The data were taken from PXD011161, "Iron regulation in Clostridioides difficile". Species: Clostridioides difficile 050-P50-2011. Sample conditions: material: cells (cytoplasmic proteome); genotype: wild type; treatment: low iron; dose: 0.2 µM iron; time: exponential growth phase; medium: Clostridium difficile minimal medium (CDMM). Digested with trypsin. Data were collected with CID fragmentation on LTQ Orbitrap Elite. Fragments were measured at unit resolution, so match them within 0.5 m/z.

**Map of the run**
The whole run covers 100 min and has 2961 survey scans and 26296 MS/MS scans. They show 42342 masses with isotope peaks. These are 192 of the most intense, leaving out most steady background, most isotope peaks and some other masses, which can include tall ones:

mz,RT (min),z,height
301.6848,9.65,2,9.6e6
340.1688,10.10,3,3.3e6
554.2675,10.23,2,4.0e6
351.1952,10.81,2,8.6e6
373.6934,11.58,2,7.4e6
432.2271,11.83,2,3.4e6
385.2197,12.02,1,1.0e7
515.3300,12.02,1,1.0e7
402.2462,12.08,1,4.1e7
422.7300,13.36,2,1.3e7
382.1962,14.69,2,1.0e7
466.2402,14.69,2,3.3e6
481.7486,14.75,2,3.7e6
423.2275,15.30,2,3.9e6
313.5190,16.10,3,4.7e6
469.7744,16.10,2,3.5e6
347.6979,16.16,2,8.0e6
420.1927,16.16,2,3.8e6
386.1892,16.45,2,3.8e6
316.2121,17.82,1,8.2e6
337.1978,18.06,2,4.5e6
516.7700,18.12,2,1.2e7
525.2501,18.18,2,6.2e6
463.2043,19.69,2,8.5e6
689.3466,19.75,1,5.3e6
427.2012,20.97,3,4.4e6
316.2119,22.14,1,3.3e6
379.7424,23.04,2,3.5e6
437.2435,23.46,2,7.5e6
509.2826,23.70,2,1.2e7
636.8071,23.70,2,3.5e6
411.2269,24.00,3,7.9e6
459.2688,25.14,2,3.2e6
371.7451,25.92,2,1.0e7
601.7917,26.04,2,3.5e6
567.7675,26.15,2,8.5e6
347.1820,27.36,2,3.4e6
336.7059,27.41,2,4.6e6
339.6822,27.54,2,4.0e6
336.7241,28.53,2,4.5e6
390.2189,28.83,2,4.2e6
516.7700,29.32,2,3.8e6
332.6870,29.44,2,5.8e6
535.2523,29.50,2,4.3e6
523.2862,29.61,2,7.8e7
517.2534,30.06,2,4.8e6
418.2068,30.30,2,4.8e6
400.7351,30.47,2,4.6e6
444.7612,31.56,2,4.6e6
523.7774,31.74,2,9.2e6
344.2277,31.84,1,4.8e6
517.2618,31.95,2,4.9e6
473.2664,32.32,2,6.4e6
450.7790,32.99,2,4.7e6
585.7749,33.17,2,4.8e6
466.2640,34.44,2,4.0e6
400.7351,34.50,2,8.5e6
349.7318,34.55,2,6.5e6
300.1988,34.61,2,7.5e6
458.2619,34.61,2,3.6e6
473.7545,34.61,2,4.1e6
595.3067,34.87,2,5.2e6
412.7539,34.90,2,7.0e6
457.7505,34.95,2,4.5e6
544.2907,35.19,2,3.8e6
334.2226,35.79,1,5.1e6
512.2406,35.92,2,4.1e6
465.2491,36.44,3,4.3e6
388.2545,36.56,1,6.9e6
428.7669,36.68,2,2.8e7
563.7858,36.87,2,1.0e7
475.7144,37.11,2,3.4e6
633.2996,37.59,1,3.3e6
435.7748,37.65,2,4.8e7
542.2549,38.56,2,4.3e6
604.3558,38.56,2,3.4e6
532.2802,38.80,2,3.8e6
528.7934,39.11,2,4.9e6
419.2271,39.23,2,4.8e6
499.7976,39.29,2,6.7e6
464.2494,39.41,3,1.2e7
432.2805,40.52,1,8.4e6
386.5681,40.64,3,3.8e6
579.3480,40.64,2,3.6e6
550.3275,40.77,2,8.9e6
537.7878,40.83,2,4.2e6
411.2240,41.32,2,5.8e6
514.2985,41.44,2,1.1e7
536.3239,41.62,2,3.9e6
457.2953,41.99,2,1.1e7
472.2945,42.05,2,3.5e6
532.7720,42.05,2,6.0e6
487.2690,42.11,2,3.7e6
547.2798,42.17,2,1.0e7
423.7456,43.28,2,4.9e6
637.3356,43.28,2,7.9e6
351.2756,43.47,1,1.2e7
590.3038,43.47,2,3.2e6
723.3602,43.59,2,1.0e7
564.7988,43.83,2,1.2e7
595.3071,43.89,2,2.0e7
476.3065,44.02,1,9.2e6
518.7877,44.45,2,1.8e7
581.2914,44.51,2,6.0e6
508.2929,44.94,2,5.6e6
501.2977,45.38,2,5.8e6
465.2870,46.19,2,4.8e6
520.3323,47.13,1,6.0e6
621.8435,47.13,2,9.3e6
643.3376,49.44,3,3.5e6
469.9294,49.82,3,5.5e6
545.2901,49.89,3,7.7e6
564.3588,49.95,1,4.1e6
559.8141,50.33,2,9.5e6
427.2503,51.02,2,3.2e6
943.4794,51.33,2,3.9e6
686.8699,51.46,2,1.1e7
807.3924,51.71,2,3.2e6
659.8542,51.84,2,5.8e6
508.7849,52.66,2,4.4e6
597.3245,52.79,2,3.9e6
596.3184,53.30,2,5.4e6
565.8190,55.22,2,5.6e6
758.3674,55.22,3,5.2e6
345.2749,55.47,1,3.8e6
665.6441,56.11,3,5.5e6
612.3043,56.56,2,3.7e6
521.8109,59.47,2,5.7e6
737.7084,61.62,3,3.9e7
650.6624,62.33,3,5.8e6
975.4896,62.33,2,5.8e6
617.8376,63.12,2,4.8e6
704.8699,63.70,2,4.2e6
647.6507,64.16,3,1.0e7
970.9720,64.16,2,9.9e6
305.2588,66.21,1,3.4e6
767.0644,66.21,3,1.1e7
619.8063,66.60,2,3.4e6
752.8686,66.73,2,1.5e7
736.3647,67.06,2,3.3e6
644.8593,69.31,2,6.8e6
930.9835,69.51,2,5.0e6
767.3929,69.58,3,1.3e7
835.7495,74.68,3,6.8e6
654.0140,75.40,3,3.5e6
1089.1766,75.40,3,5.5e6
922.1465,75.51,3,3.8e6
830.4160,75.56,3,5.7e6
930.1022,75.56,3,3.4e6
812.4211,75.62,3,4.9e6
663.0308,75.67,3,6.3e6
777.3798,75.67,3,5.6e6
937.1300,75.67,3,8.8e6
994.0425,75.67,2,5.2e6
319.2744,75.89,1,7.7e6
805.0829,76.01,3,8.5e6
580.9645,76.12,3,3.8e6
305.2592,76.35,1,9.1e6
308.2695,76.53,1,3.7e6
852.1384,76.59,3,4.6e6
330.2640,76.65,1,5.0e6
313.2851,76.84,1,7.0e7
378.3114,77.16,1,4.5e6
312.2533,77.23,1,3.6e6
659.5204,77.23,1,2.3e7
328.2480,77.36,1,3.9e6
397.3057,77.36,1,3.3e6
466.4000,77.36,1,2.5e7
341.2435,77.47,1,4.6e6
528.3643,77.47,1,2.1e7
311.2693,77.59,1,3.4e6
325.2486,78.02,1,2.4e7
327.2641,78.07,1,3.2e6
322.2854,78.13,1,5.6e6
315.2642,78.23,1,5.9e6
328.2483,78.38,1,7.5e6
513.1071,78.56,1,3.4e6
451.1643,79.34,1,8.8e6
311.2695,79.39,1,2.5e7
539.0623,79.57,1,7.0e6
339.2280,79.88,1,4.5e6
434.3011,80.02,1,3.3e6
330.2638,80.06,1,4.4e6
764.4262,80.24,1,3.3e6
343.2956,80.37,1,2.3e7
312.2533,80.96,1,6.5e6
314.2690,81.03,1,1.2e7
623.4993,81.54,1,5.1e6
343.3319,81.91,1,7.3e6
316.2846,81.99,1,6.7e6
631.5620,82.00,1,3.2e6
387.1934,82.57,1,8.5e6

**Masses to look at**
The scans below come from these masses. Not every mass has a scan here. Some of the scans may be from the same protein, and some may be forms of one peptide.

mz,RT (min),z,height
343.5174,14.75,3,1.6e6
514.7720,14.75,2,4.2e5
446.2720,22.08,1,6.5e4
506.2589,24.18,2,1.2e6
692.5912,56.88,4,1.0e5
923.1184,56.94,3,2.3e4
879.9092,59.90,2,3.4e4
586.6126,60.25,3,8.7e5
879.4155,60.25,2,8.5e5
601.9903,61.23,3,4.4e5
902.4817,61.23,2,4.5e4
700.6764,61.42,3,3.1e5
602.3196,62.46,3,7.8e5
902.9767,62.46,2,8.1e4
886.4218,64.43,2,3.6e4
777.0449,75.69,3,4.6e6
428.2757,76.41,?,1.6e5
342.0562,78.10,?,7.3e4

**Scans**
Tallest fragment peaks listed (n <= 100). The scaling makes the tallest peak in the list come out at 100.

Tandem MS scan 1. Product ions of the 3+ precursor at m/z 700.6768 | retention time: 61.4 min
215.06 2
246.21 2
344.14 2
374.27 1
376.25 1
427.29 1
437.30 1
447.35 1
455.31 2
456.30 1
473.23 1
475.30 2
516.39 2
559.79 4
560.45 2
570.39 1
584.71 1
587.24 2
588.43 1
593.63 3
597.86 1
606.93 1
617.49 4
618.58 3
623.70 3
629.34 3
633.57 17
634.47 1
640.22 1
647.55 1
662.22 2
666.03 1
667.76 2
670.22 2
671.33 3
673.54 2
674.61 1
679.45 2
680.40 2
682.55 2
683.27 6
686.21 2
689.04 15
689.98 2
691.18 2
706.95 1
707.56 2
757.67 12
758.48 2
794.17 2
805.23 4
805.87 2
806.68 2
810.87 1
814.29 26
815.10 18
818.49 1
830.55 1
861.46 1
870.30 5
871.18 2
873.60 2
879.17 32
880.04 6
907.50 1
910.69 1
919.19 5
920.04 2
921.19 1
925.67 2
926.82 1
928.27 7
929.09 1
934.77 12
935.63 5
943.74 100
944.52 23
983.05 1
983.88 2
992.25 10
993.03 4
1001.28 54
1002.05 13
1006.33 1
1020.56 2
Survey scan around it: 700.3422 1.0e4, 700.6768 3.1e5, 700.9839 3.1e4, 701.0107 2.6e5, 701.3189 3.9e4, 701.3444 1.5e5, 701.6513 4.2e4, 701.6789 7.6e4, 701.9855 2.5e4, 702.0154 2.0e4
Leading candidate: VDEENTFFSSNEIVKDVK
Match confidence: firm, 99%
Peak identities: 246.21 (y2); 559.79 (y10++); 633.57 (y11++); 757.67 (y13++); 814.29 (y14++); 879.17 (y15++); 943.74 (y16++); 1001.28 (y17++); 215.06 (b2); 928.27 (b16++); 992.25 (y17-H2O++); 671.33 (b6-NH3); 934.77 (y16-H2O++ or y16-NH3++)

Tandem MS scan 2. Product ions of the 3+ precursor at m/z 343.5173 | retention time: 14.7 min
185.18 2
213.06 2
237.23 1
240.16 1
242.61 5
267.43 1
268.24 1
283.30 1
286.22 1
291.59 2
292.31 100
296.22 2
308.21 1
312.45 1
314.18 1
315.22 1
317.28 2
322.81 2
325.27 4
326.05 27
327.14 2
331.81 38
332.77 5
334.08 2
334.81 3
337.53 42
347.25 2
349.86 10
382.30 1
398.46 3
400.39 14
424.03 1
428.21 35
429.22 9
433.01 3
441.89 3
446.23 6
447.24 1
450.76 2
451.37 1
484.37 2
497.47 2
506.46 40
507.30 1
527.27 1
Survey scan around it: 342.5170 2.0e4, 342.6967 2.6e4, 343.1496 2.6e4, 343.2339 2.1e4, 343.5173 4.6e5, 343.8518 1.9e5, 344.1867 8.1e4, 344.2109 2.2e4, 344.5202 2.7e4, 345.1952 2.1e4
Leading candidate: QTTDVHVTK
Match confidence: firm, 99%
Peak identities: 347.25 (y3); 242.61 (y4++); 292.31 (y5++); 349.86 (y6++); 400.39 (y7++); 446.23 (b4); 213.06 (b2-NH3); 337.53 (p-H2O+++); 447.24 (b4 iso1)

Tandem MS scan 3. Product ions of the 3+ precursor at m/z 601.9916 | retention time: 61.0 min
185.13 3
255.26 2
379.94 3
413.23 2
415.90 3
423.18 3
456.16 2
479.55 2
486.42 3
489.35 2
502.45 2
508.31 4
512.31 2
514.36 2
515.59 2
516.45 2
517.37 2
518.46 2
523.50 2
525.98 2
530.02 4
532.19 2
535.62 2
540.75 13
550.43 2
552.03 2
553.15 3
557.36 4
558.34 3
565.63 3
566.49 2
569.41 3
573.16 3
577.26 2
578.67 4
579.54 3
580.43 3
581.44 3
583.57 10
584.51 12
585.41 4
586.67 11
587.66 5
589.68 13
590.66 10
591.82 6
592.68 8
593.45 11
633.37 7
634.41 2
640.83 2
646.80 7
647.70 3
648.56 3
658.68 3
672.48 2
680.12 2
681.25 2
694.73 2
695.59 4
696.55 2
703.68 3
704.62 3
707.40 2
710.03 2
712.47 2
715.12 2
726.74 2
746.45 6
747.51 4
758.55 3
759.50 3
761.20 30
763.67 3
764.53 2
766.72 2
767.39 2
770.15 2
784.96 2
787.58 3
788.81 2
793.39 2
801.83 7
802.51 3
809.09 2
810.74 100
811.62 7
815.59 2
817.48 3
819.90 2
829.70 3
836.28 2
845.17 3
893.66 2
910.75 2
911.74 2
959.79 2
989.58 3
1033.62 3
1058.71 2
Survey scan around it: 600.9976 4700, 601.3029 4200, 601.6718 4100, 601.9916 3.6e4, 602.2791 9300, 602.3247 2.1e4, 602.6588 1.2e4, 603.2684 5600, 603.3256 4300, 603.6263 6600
Leading candidate: AIVDINREFLDTNGVK
Match confidence: firm, 99%
Peak identities: 633.37 (y6); 746.45 (y7); 589.68 (y10++); 646.80 (y11++); 761.20 (y13++); 810.74 (y14++); 540.75 (y14+++); 185.13 (b2); 512.31 (b5); 586.67 (b10++); 634.41 (y6 iso1); 747.51 (y7 iso1)

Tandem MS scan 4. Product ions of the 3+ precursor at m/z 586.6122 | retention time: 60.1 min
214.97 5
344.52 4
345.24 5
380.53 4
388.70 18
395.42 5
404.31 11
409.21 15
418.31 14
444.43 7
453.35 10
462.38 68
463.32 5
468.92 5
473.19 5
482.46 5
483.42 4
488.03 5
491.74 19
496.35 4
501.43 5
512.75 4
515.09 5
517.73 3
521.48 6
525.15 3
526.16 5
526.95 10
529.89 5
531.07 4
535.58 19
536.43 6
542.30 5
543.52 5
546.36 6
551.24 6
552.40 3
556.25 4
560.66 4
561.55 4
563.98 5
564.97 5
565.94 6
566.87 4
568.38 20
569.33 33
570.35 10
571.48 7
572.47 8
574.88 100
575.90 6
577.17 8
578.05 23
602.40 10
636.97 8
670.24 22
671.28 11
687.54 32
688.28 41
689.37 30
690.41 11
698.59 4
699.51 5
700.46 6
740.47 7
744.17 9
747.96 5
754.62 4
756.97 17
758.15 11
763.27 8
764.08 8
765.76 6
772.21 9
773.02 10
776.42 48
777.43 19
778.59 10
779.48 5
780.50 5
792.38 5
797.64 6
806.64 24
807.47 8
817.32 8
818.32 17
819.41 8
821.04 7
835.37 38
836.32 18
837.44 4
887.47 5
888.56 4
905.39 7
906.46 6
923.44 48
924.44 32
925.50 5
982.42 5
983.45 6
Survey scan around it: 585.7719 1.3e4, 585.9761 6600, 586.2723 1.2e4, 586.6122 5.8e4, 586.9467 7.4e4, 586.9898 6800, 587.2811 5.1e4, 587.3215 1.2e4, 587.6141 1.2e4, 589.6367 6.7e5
Relative to scan 1, the neutral mass is about 342.19 Da lighter. Shifted by that mass, divided by the ion's charge: that scan's b16++ to 756.97 (b13++ here), y10++ to 388.70 (y7++ here), y11++ to 462.38 (y8++ here).
Leading candidate: VDEENTFFSSNEIVK
Match confidence: firm, 99%
Peak identities: 602.40 (y5); 689.37 (y6); 776.42 (y7); 388.70 (y7++); 923.44 (y8); 462.38 (y8++); 473.19 (b4); 688.28 (b6); 835.37 (b7); 418.31 (b7++); 982.42 (b8); 491.74 (b8++); 756.97 (b13++); 806.64 (b14++); 453.35 (y8-H2O++); 670.24 (b6-H2O); 818.32 (b7-NH3); 409.21 (b7-H2O++); 535.58 (b9++ or y9++); 690.41 (y6 iso1); 777.43 (y7 iso1); 819.41 (b7-NH3 iso1); 836.32 (b7 iso1); 924.44 (y8 iso1)

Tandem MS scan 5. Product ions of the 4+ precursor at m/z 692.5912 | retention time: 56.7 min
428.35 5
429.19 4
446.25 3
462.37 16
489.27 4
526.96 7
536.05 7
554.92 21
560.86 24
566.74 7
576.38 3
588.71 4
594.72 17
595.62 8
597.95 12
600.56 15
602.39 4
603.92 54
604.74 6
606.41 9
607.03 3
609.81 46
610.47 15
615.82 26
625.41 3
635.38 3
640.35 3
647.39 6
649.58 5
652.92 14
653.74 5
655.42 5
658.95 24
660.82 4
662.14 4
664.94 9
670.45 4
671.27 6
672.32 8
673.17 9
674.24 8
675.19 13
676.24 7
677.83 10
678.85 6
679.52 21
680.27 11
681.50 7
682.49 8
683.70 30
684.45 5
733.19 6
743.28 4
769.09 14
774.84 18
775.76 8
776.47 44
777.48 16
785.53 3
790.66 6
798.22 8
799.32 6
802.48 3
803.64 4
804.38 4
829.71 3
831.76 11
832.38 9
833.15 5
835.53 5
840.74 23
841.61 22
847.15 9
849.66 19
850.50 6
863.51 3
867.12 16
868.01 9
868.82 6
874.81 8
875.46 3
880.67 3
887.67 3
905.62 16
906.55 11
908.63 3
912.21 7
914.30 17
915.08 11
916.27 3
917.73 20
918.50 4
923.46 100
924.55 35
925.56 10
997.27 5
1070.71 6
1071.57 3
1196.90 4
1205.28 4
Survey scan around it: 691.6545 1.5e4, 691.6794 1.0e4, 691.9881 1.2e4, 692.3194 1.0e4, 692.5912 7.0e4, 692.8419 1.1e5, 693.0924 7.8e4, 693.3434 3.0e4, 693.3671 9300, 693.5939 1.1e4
Against scan 4, the neutral mass is about 1009.52 Da heavier. The peaks in common include scan 4's y5, y7, y8 and y8++.
Leading candidate: QTTDVHVTKVDEENTFFSSNEIVK
Match confidence: firm, 99%
Peak identities: 602.39 (y5); 776.47 (y7); 923.46 (y8); 462.37 (y8++); 774.84 (y20+++); 446.25 (b4); 677.83 (b12++); 849.66 (b15++); 615.82 (b16+++); 664.94 (b17+++); 777.48 (y7 iso1); 924.55 (y8 iso1)

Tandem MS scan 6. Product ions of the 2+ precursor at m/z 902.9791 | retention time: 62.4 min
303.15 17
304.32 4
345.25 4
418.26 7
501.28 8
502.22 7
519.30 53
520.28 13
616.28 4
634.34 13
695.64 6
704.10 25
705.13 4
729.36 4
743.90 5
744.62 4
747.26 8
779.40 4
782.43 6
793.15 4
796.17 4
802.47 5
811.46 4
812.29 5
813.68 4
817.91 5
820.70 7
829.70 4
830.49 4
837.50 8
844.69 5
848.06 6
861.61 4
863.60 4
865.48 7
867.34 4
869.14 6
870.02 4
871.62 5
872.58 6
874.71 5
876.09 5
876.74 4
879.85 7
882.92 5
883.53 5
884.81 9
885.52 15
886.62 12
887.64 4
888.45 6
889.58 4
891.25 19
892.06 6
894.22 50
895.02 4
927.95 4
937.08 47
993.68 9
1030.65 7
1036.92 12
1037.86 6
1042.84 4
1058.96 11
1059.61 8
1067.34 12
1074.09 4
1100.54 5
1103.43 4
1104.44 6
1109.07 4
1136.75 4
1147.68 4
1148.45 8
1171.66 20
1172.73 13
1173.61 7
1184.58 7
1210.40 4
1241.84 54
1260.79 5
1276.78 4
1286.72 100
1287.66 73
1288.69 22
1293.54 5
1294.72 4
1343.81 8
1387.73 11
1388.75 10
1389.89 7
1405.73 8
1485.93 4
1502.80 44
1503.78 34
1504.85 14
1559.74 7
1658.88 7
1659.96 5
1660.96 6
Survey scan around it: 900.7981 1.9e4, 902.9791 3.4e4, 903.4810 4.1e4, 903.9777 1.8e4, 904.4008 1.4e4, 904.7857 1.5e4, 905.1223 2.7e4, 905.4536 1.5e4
Leading candidate: AIVDINREFLDTN[+0.9840]GVK
Match confidence: firm, 99%
Peak identities: 303.15 (y3); 418.26 (y4); 519.30 (y5); 634.34 (y6); 747.26 (y7); 704.10 (y12++); 782.43 (b7); 1171.66 (b10); 1286.72 (b11); 1387.73 (b12); 1502.80 (b13); 1559.74 (b14); 1658.88 (b15); 501.28 (y5-H2O); 616.28 (y6-H2O); 729.36 (y7-H2O); 883.53 (a8); 894.22 (p-H2O++); 520.28 (y5 iso1); 1172.73 (b10 iso1); 1287.66 (b11 iso1); 1503.78 (b13 iso1); 1659.96 (b15 iso1)

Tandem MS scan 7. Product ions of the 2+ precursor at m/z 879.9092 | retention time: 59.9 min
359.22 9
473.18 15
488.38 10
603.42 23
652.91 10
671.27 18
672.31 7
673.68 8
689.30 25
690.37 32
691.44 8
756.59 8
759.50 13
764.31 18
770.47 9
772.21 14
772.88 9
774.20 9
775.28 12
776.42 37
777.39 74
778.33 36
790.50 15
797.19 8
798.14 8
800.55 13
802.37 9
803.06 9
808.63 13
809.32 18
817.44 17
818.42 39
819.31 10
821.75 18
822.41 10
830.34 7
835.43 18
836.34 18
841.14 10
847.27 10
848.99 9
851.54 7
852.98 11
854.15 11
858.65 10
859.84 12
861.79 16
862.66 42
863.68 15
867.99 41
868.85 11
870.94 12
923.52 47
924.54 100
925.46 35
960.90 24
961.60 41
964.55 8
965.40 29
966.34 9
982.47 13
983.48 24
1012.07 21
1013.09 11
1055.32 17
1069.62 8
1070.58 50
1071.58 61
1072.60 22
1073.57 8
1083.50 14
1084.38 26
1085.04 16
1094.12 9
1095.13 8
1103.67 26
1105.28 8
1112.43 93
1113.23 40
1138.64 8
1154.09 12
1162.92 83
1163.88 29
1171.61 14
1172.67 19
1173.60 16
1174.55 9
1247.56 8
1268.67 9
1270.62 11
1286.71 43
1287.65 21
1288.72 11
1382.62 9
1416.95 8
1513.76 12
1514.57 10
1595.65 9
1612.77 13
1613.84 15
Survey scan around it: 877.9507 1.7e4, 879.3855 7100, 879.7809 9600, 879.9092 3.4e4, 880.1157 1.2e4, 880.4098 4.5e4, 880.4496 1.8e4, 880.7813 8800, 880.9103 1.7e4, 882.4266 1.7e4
Against scan 4, this peptide measures about 0.99 Da heavier. The peaks in common include scan 4's b4, b7 and b8.
Leading candidate: VDEENTFFSSN[+0.9840]EIVK
Match confidence: good, 95%
Peak identities: 359.22 (y3); 488.38 (y4); 603.42 (y5); 690.37 (y6); 777.39 (y7); 924.54 (y8); 1071.58 (y9); 1172.67 (y10); 1286.71 (y11); 772.88 (y13++); 830.34 (y14++); 473.18 (b4); 835.43 (b7); 982.47 (b8); 1069.62 (b9); 1513.76 (b13); 1612.77 (b14); 1268.67 (y11-H2O); 671.27 (b6-NH3); 817.44 (b7-H2O); 964.55 (b8-H2O); 965.40 (b8-NH3); 1382.62 (b12-H2O); 870.94 (p-H2O++); 691.44 (y6 iso1); 778.33 (y7 iso1); 925.46 (y8 iso1); 966.34 (b8-NH3 iso1); 1072.60 (y9 iso1); 1173.60 (y10 iso1); 1287.65 (y11 iso1); 1514.57 (b13 iso1); 1613.84 (b14 iso1)

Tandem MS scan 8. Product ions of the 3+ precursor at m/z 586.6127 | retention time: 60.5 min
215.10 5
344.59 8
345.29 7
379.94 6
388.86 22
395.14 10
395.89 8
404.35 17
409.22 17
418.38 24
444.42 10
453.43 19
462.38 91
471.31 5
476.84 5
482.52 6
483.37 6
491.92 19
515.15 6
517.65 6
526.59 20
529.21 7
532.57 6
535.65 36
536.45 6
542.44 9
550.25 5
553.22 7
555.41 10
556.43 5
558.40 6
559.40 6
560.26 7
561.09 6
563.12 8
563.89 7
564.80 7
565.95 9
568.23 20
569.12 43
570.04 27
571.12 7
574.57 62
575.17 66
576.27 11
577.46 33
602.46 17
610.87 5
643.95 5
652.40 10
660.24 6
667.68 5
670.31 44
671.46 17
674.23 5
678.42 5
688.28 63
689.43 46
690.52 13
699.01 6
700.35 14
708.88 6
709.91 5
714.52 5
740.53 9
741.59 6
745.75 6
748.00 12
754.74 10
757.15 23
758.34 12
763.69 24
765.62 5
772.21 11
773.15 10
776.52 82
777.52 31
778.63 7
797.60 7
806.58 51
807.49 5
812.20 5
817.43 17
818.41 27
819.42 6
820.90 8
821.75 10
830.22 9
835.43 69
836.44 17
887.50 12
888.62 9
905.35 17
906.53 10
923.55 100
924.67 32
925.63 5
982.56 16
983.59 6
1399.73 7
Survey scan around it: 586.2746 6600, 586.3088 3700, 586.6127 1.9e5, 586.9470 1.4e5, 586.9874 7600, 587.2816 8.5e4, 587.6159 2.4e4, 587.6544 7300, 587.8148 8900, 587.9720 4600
The same precursor as scan 4 and at about the same time. The peaks in common include that scan's b13++, b14++, y5, y6, y7, y7++, y8 and y8++.
Leading candidate: VDEENTFFSSNEIVK
Match confidence: firm, 99%
Peak identities: 602.46 (y5); 689.43 (y6); 776.52 (y7); 388.86 (y7++); 923.55 (y8); 462.38 (y8++); 830.22 (y14++); 215.10 (b2); 688.28 (b6); 835.43 (b7); 418.38 (b7++); 982.56 (b8); 491.92 (b8++); 1399.73 (b12); 700.35 (b12++); 757.15 (b13++); 806.58 (b14++); 471.31 (y4-NH3); 453.43 (y8-H2O++); 577.46 (y10-H2O++); 820.90 (y14-H2O++); 670.31 (b6-H2O); 817.43 (b7-H2O); 818.41 (b7-NH3); 409.22 (b7-H2O++); 748.00 (b13-H2O++); 535.65 (b9++ or y9++); 690.52 (y6 iso1); 777.52 (y7 iso1); 819.42 (b7-NH3 iso1); 836.44 (b7 iso1); 924.67 (y8 iso1); 983.59 (b8 iso1)

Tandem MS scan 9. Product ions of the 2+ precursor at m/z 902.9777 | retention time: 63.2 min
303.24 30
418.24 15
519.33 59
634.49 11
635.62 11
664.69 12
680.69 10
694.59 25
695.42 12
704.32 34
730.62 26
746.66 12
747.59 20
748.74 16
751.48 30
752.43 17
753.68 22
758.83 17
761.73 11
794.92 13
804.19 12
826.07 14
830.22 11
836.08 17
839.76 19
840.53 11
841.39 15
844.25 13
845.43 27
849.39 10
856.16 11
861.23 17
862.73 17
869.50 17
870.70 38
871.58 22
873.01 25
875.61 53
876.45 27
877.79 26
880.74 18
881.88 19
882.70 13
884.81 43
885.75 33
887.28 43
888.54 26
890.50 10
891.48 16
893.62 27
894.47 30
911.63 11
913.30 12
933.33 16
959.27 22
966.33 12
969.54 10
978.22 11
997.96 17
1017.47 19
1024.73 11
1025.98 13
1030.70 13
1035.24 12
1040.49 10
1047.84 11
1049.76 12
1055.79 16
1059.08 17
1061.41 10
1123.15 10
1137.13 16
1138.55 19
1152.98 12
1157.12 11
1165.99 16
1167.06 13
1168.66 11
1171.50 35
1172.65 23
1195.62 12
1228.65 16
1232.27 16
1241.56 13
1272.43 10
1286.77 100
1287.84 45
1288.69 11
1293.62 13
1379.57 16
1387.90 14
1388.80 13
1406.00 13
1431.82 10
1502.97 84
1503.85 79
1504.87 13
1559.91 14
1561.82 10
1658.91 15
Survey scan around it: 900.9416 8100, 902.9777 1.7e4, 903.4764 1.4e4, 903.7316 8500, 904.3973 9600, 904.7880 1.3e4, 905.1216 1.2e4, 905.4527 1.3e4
Same precursor as scan 6. Shared peaks include that scan's b13, b14, b15, y3, y4, y5, y6 and y12++.
Leading candidate: AIVDINREFLDTN[+0.9840]GVK
Match confidence: firm, 98%
Peak identities: 303.24 (y3); 418.24 (y4); 519.33 (y5); 634.49 (y6); 894.47 (y8); 1293.62 (y11); 704.32 (y12++); 911.63 (b8); 1286.77 (b11); 1387.90 (b12); 1502.97 (b13); 1559.91 (b14); 1658.91 (b15); 1040.49 (b9-H2O); 1287.84 (b11 iso1); 1503.85 (b13 iso1)

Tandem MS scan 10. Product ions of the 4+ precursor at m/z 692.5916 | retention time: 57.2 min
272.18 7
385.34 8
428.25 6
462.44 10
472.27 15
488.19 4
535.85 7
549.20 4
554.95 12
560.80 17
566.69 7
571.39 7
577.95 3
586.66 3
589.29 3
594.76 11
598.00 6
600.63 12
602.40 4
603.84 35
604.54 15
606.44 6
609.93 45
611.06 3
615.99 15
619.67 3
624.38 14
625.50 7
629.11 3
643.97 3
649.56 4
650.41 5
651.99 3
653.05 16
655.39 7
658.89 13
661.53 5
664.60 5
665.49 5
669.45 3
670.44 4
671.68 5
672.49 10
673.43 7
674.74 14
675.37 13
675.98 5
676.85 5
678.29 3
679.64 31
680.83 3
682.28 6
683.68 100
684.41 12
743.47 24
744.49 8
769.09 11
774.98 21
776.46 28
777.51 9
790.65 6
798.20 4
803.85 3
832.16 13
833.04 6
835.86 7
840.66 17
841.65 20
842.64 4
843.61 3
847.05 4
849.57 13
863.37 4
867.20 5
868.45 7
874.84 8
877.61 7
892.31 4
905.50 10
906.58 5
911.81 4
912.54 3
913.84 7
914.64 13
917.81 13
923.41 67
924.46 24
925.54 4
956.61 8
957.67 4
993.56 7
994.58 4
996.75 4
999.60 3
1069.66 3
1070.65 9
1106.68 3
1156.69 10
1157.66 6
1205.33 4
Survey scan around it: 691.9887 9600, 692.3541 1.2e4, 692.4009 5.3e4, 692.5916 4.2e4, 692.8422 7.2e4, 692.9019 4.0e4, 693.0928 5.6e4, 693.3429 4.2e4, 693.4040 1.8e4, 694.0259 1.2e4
The same precursor as scan 5. Recurring here: that scan's b15++, b16+++, y5, y7, y8, y8++ and y20+++.
Leading candidate: QTTDVHVTKVDEENTFFSSNEIVK
Match confidence: firm, 99%
Peak identities: 488.19 (y4); 602.40 (y5); 776.46 (y7); 923.41 (y8); 462.44 (y8++); 1070.65 (y9); 774.98 (y20+++); 682.28 (b6); 849.57 (b15++); 615.99 (b16+++); 841.65 (b22+++); 905.50 (y8-H2O); 777.51 (y7 iso1); 906.58 (y8-H2O iso1); 924.46 (y8 iso1)

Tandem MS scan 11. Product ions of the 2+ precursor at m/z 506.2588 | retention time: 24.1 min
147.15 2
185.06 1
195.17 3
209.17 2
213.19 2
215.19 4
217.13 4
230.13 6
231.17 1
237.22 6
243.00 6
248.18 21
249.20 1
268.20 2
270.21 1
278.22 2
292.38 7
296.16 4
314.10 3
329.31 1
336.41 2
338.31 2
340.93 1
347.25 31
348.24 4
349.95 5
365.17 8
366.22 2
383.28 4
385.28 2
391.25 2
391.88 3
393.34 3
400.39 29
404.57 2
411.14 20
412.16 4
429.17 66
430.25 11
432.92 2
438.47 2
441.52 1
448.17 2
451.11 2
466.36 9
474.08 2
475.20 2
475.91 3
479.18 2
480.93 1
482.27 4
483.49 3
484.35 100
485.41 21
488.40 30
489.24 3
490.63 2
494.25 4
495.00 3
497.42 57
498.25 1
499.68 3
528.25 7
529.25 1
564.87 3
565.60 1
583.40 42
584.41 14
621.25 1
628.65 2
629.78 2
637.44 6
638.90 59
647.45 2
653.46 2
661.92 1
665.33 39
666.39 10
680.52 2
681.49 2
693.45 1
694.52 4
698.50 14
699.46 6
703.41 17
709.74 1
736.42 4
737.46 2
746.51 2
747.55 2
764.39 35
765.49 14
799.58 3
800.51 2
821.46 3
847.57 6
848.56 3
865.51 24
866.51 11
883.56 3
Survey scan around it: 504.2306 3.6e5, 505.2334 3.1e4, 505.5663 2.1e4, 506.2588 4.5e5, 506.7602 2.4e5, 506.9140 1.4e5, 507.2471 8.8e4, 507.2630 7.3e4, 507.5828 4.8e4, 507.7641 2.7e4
Compared with scan 2, the neutral mass is about 17.03 Da lighter. The peaks in common include that scan's y3 and y7++. Moved by the same mass: scan 2's b4 to 429.17.
Leading candidate: [-17.0265]-QTTDVHVTK
Match confidence: firm, 99%
Peak identities: 147.15 (y1); 248.18 (y2); 347.25 (y3); 484.35 (y4); 583.40 (y5); 698.50 (y6); 400.39 (y7++); 213.19 (b2); 314.10 (b3); 429.17 (b4); 528.25 (b5); 665.33 (b6); 764.39 (b7); 865.51 (b8); 230.13 (y2-H2O); 466.36 (y4-H2O); 883.56 (y8-NH3); 195.17 (b2-H2O); 296.16 (b3-H2O); 411.14 (b4-H2O); 736.42 (a7); 497.42 (p-H2O++); 430.25 (b4 iso1); 485.41 (y4 iso1); 529.25 (b5 iso1); 584.41 (y5 iso1); 666.39 (b6 iso1); 699.46 (y6 iso1); 765.49 (b7 iso1); 866.51 (b8 iso1)

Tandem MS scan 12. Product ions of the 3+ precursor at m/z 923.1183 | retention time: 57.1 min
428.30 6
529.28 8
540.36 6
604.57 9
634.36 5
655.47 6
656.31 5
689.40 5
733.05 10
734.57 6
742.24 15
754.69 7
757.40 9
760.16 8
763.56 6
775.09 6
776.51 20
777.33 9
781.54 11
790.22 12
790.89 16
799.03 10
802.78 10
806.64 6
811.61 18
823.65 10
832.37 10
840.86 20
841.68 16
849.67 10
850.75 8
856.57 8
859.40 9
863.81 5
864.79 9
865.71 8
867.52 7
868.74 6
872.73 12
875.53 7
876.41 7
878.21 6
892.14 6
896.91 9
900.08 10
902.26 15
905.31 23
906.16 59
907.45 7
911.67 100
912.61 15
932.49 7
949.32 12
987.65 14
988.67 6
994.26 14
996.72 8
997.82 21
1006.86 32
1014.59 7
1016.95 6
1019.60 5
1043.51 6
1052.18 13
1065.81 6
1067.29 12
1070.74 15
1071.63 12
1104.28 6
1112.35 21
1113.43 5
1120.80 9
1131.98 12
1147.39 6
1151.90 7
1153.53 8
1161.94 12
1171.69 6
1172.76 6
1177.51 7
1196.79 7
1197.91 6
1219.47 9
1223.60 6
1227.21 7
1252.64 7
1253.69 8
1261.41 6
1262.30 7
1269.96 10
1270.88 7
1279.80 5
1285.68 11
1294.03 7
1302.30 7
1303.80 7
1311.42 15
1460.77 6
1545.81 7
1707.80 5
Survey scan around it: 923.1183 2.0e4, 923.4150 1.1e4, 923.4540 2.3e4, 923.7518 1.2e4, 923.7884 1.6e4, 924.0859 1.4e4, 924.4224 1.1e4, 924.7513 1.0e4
The same neutral mass as scan 10, in a different charge state and at about the same time. Recurring here: scan 10's b15++, y7 and y9.
Leading candidate: QTTDVHVTKVDEENTFFSSNEIVK
Match confidence: firm, 99%
Peak identities: 689.40 (y6); 776.51 (y7); 1070.74 (y9); 1171.69 (y10); 1285.68 (y11); 994.26 (y17++); 1043.51 (y18++); 1112.35 (y19++); 1161.94 (y20++); 1219.47 (y21++); 1269.96 (y22++); 781.54 (b7); 799.03 (b14++); 849.67 (b15++); 996.72 (b17++); 733.05 (b13-H2O++); 987.65 (b17-H2O++); 1311.42 (b23++ or y23-H2O++); 777.33 (y7 iso1); 1071.63 (y9 iso1)

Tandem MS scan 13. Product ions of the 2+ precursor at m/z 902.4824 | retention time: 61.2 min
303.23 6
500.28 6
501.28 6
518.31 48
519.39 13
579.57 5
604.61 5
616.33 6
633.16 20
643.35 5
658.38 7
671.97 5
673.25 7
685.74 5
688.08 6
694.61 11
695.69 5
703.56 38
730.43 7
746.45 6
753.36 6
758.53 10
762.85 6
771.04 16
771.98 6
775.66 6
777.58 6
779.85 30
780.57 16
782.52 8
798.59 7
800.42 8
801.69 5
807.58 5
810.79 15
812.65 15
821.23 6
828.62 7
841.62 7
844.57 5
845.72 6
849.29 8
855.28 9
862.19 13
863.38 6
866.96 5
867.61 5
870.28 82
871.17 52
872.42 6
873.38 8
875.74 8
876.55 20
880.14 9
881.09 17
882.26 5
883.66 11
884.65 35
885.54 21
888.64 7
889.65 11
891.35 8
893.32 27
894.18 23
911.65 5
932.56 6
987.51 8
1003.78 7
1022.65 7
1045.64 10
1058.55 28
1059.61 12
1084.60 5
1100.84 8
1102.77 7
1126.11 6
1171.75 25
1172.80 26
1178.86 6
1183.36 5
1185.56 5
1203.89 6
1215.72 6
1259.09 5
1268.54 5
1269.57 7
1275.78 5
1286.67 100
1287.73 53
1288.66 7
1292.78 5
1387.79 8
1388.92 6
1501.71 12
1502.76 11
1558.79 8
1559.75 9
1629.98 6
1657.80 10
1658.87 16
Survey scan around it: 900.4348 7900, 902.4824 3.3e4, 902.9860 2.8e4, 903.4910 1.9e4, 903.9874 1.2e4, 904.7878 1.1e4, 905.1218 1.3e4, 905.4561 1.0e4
Against scan 6, this peptide measures about 0.99 Da lighter. Shared peaks include scan 6's b7, b10, b11 and y3.
Leading candidate: AIVDINREFLDTNGVK
Match confidence: firm, 99%
Peak identities: 303.23 (y3); 518.31 (y5); 633.16 (y6); 746.45 (y7); 1022.65 (y9); 1292.78 (y11); 703.56 (y12++); 866.96 (y15++); 782.52 (b7); 1058.55 (b9); 1171.75 (b10); 1286.67 (b11); 1501.71 (b13); 1558.79 (b14); 779.85 (b14++); 1657.80 (b15); 500.28 (y5-H2O); 501.28 (y5-NH3); 616.33 (y6-NH3); 1269.57 (b11-NH3); 694.61 (b12++ or y12-H2O++); 519.39 (y5 iso1); 1059.61 (b9 iso1); 1287.73 (b11 iso1); 1559.75 (b14 iso1)

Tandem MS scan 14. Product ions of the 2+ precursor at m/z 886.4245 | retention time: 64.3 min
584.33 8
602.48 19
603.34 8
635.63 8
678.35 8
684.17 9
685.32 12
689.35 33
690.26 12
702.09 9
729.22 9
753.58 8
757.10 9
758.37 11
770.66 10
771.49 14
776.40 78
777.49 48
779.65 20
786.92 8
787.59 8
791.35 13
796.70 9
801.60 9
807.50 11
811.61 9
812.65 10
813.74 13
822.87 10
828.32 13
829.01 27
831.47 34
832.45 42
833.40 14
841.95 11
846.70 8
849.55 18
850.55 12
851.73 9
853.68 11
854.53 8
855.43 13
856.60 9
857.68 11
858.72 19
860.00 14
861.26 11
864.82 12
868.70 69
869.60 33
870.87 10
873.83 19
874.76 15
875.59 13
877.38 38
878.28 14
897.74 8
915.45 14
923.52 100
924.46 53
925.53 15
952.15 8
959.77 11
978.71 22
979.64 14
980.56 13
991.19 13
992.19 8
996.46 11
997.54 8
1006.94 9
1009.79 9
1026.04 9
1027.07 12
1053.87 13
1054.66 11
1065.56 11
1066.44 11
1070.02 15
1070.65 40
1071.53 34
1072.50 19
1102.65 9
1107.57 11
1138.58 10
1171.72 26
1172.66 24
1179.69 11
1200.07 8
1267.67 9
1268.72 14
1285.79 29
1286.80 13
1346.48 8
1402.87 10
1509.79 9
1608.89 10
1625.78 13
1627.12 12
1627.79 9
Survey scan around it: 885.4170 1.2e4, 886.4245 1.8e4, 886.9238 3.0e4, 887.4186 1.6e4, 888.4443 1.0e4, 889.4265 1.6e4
Leading candidate: unidentified

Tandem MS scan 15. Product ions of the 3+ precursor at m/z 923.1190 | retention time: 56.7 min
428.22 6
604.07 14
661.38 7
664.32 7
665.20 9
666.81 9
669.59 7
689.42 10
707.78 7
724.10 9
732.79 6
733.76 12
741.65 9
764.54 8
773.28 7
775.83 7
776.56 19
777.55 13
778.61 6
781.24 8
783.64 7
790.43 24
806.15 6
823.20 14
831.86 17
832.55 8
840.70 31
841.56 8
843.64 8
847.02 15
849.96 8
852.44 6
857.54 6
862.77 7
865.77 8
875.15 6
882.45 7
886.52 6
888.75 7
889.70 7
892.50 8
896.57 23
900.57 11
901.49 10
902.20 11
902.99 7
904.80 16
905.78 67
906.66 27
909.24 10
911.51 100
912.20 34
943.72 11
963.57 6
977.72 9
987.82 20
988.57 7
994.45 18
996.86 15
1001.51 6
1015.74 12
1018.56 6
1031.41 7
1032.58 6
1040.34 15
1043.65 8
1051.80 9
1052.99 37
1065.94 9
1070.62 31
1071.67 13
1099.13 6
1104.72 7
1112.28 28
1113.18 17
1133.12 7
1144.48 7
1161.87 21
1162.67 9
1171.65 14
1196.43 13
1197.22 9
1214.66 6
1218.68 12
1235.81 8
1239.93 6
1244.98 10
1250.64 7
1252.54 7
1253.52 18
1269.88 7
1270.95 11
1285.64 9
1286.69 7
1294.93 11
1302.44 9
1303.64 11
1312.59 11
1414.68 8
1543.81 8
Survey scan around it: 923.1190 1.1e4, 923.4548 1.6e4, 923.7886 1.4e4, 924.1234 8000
The same precursor as scan 12 and at about the same time. Shared peaks include that scan's y9, y10, y11, y17++, y18++, y19++, y20++ and y22++.
Leading candidate: QTTDVHVTKVDEENTFFSSNEIVK
Match confidence: firm, 99%
Peak identities: 689.42 (y6); 776.56 (y7); 1070.62 (y9); 1171.65 (y10); 1285.64 (y11); 1414.68 (y12); 1543.81 (y13); 943.72 (y16++); 994.45 (y17++); 1043.65 (y18++); 1112.28 (y19++); 1161.87 (y20++); 1269.88 (y22++); 847.02 (y22+++); 882.45 (b8); 996.86 (b17++); 1040.34 (b18++); 428.22 (b4-H2O); 664.32 (b6-H2O); 840.70 (b15-H2O++); 1071.67 (y9 iso1); 1286.69 (y11 iso1)

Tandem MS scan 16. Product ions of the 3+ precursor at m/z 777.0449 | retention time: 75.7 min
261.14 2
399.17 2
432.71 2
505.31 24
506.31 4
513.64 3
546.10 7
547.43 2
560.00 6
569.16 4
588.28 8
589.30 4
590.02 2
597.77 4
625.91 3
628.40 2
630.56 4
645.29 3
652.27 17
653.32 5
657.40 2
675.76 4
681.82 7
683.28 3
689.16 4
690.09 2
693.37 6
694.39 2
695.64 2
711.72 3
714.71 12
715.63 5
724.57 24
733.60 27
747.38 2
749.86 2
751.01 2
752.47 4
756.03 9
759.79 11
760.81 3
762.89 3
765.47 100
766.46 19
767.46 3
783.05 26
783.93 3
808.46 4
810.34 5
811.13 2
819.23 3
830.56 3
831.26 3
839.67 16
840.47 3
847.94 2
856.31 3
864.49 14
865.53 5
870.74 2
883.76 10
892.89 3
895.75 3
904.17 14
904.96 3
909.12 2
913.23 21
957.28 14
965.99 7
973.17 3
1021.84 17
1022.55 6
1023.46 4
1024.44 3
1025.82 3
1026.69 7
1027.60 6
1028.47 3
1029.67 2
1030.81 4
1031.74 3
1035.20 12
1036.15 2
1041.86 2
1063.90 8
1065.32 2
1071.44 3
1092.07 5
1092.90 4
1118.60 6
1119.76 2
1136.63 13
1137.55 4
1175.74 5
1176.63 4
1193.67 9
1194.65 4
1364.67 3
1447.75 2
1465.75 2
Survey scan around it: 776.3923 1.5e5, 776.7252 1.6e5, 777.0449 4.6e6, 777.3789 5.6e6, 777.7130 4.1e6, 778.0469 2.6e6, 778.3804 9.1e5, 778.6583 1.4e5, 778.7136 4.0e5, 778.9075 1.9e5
Leading candidate: GLVEM[+15.9949]FDNTIGGNTVLM[+15.9949]PFGGK
Match confidence: firm, 99%
Peak identities: 261.14 (y3); 505.31 (y5); 652.27 (y6); 765.47 (y7); 864.49 (y8); 965.99 (y18++); 693.37 (b6); 808.46 (b7); 1364.67 (b13); 1465.75 (b14); 733.60 (b14++); 783.05 (b15++); 839.67 (b16++); 913.23 (b17++); 1035.20 (b19++); 1063.90 (b20++); 1092.07 (b21++); 1447.75 (b14-H2O); 724.57 (b14-H2O++); 904.17 (b17-H2O++); 1136.63 (b10 or y11); 1193.67 (y12 or b11); 506.31 (y5 iso1); 653.32 (y6 iso1); 694.39 (b6 iso1); 766.46 (y7 iso1); 865.53 (y8 iso1)

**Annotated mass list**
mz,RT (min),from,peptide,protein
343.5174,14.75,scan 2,QTTDVHVTK,purL
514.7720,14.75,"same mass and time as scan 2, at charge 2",QTTDVHVTK,purL
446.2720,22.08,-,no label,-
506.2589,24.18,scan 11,[-17.0265]-QTTDVHVTK,purL
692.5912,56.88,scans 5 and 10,QTTDVHVTKVDEENTFFSSNEIVK,purL
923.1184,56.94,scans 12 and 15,QTTDVHVTKVDEENTFFSSNEIVK,purL
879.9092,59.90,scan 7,VDEENTFFSSN[+0.9840]EIVK,purL
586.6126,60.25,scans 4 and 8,VDEENTFFSSNEIVK,purL
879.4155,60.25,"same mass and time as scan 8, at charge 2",VDEENTFFSSNEIVK,purL
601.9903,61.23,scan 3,AIVDINREFLDTNGVK,purL
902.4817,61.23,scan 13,AIVDINREFLDTNGVK,purL
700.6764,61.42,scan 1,VDEENTFFSSNEIVKDVK,purL
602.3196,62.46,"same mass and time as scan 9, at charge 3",AIVDINREFLDTN[+0.9840]GVK,purL
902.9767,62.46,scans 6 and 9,AIVDINREFLDTN[+0.9840]GVK,purL
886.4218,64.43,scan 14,no label,-
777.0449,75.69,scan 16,GLVEM[+15.9949]FDNTIGGNTVLM[+15.9949]PFGGK,purL
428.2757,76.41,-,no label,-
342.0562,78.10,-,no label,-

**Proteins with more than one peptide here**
- Scans 1, 2, 3, 4, 5, 6, 7, 8, 9, 10, 11, 12, 13, 15 and 16: 6 peptides of Phosphoribosylformylglycinamidine synthase (purL, Q18CW3). These scans cover residues 604-646 and 668-689 of its 1268 residues.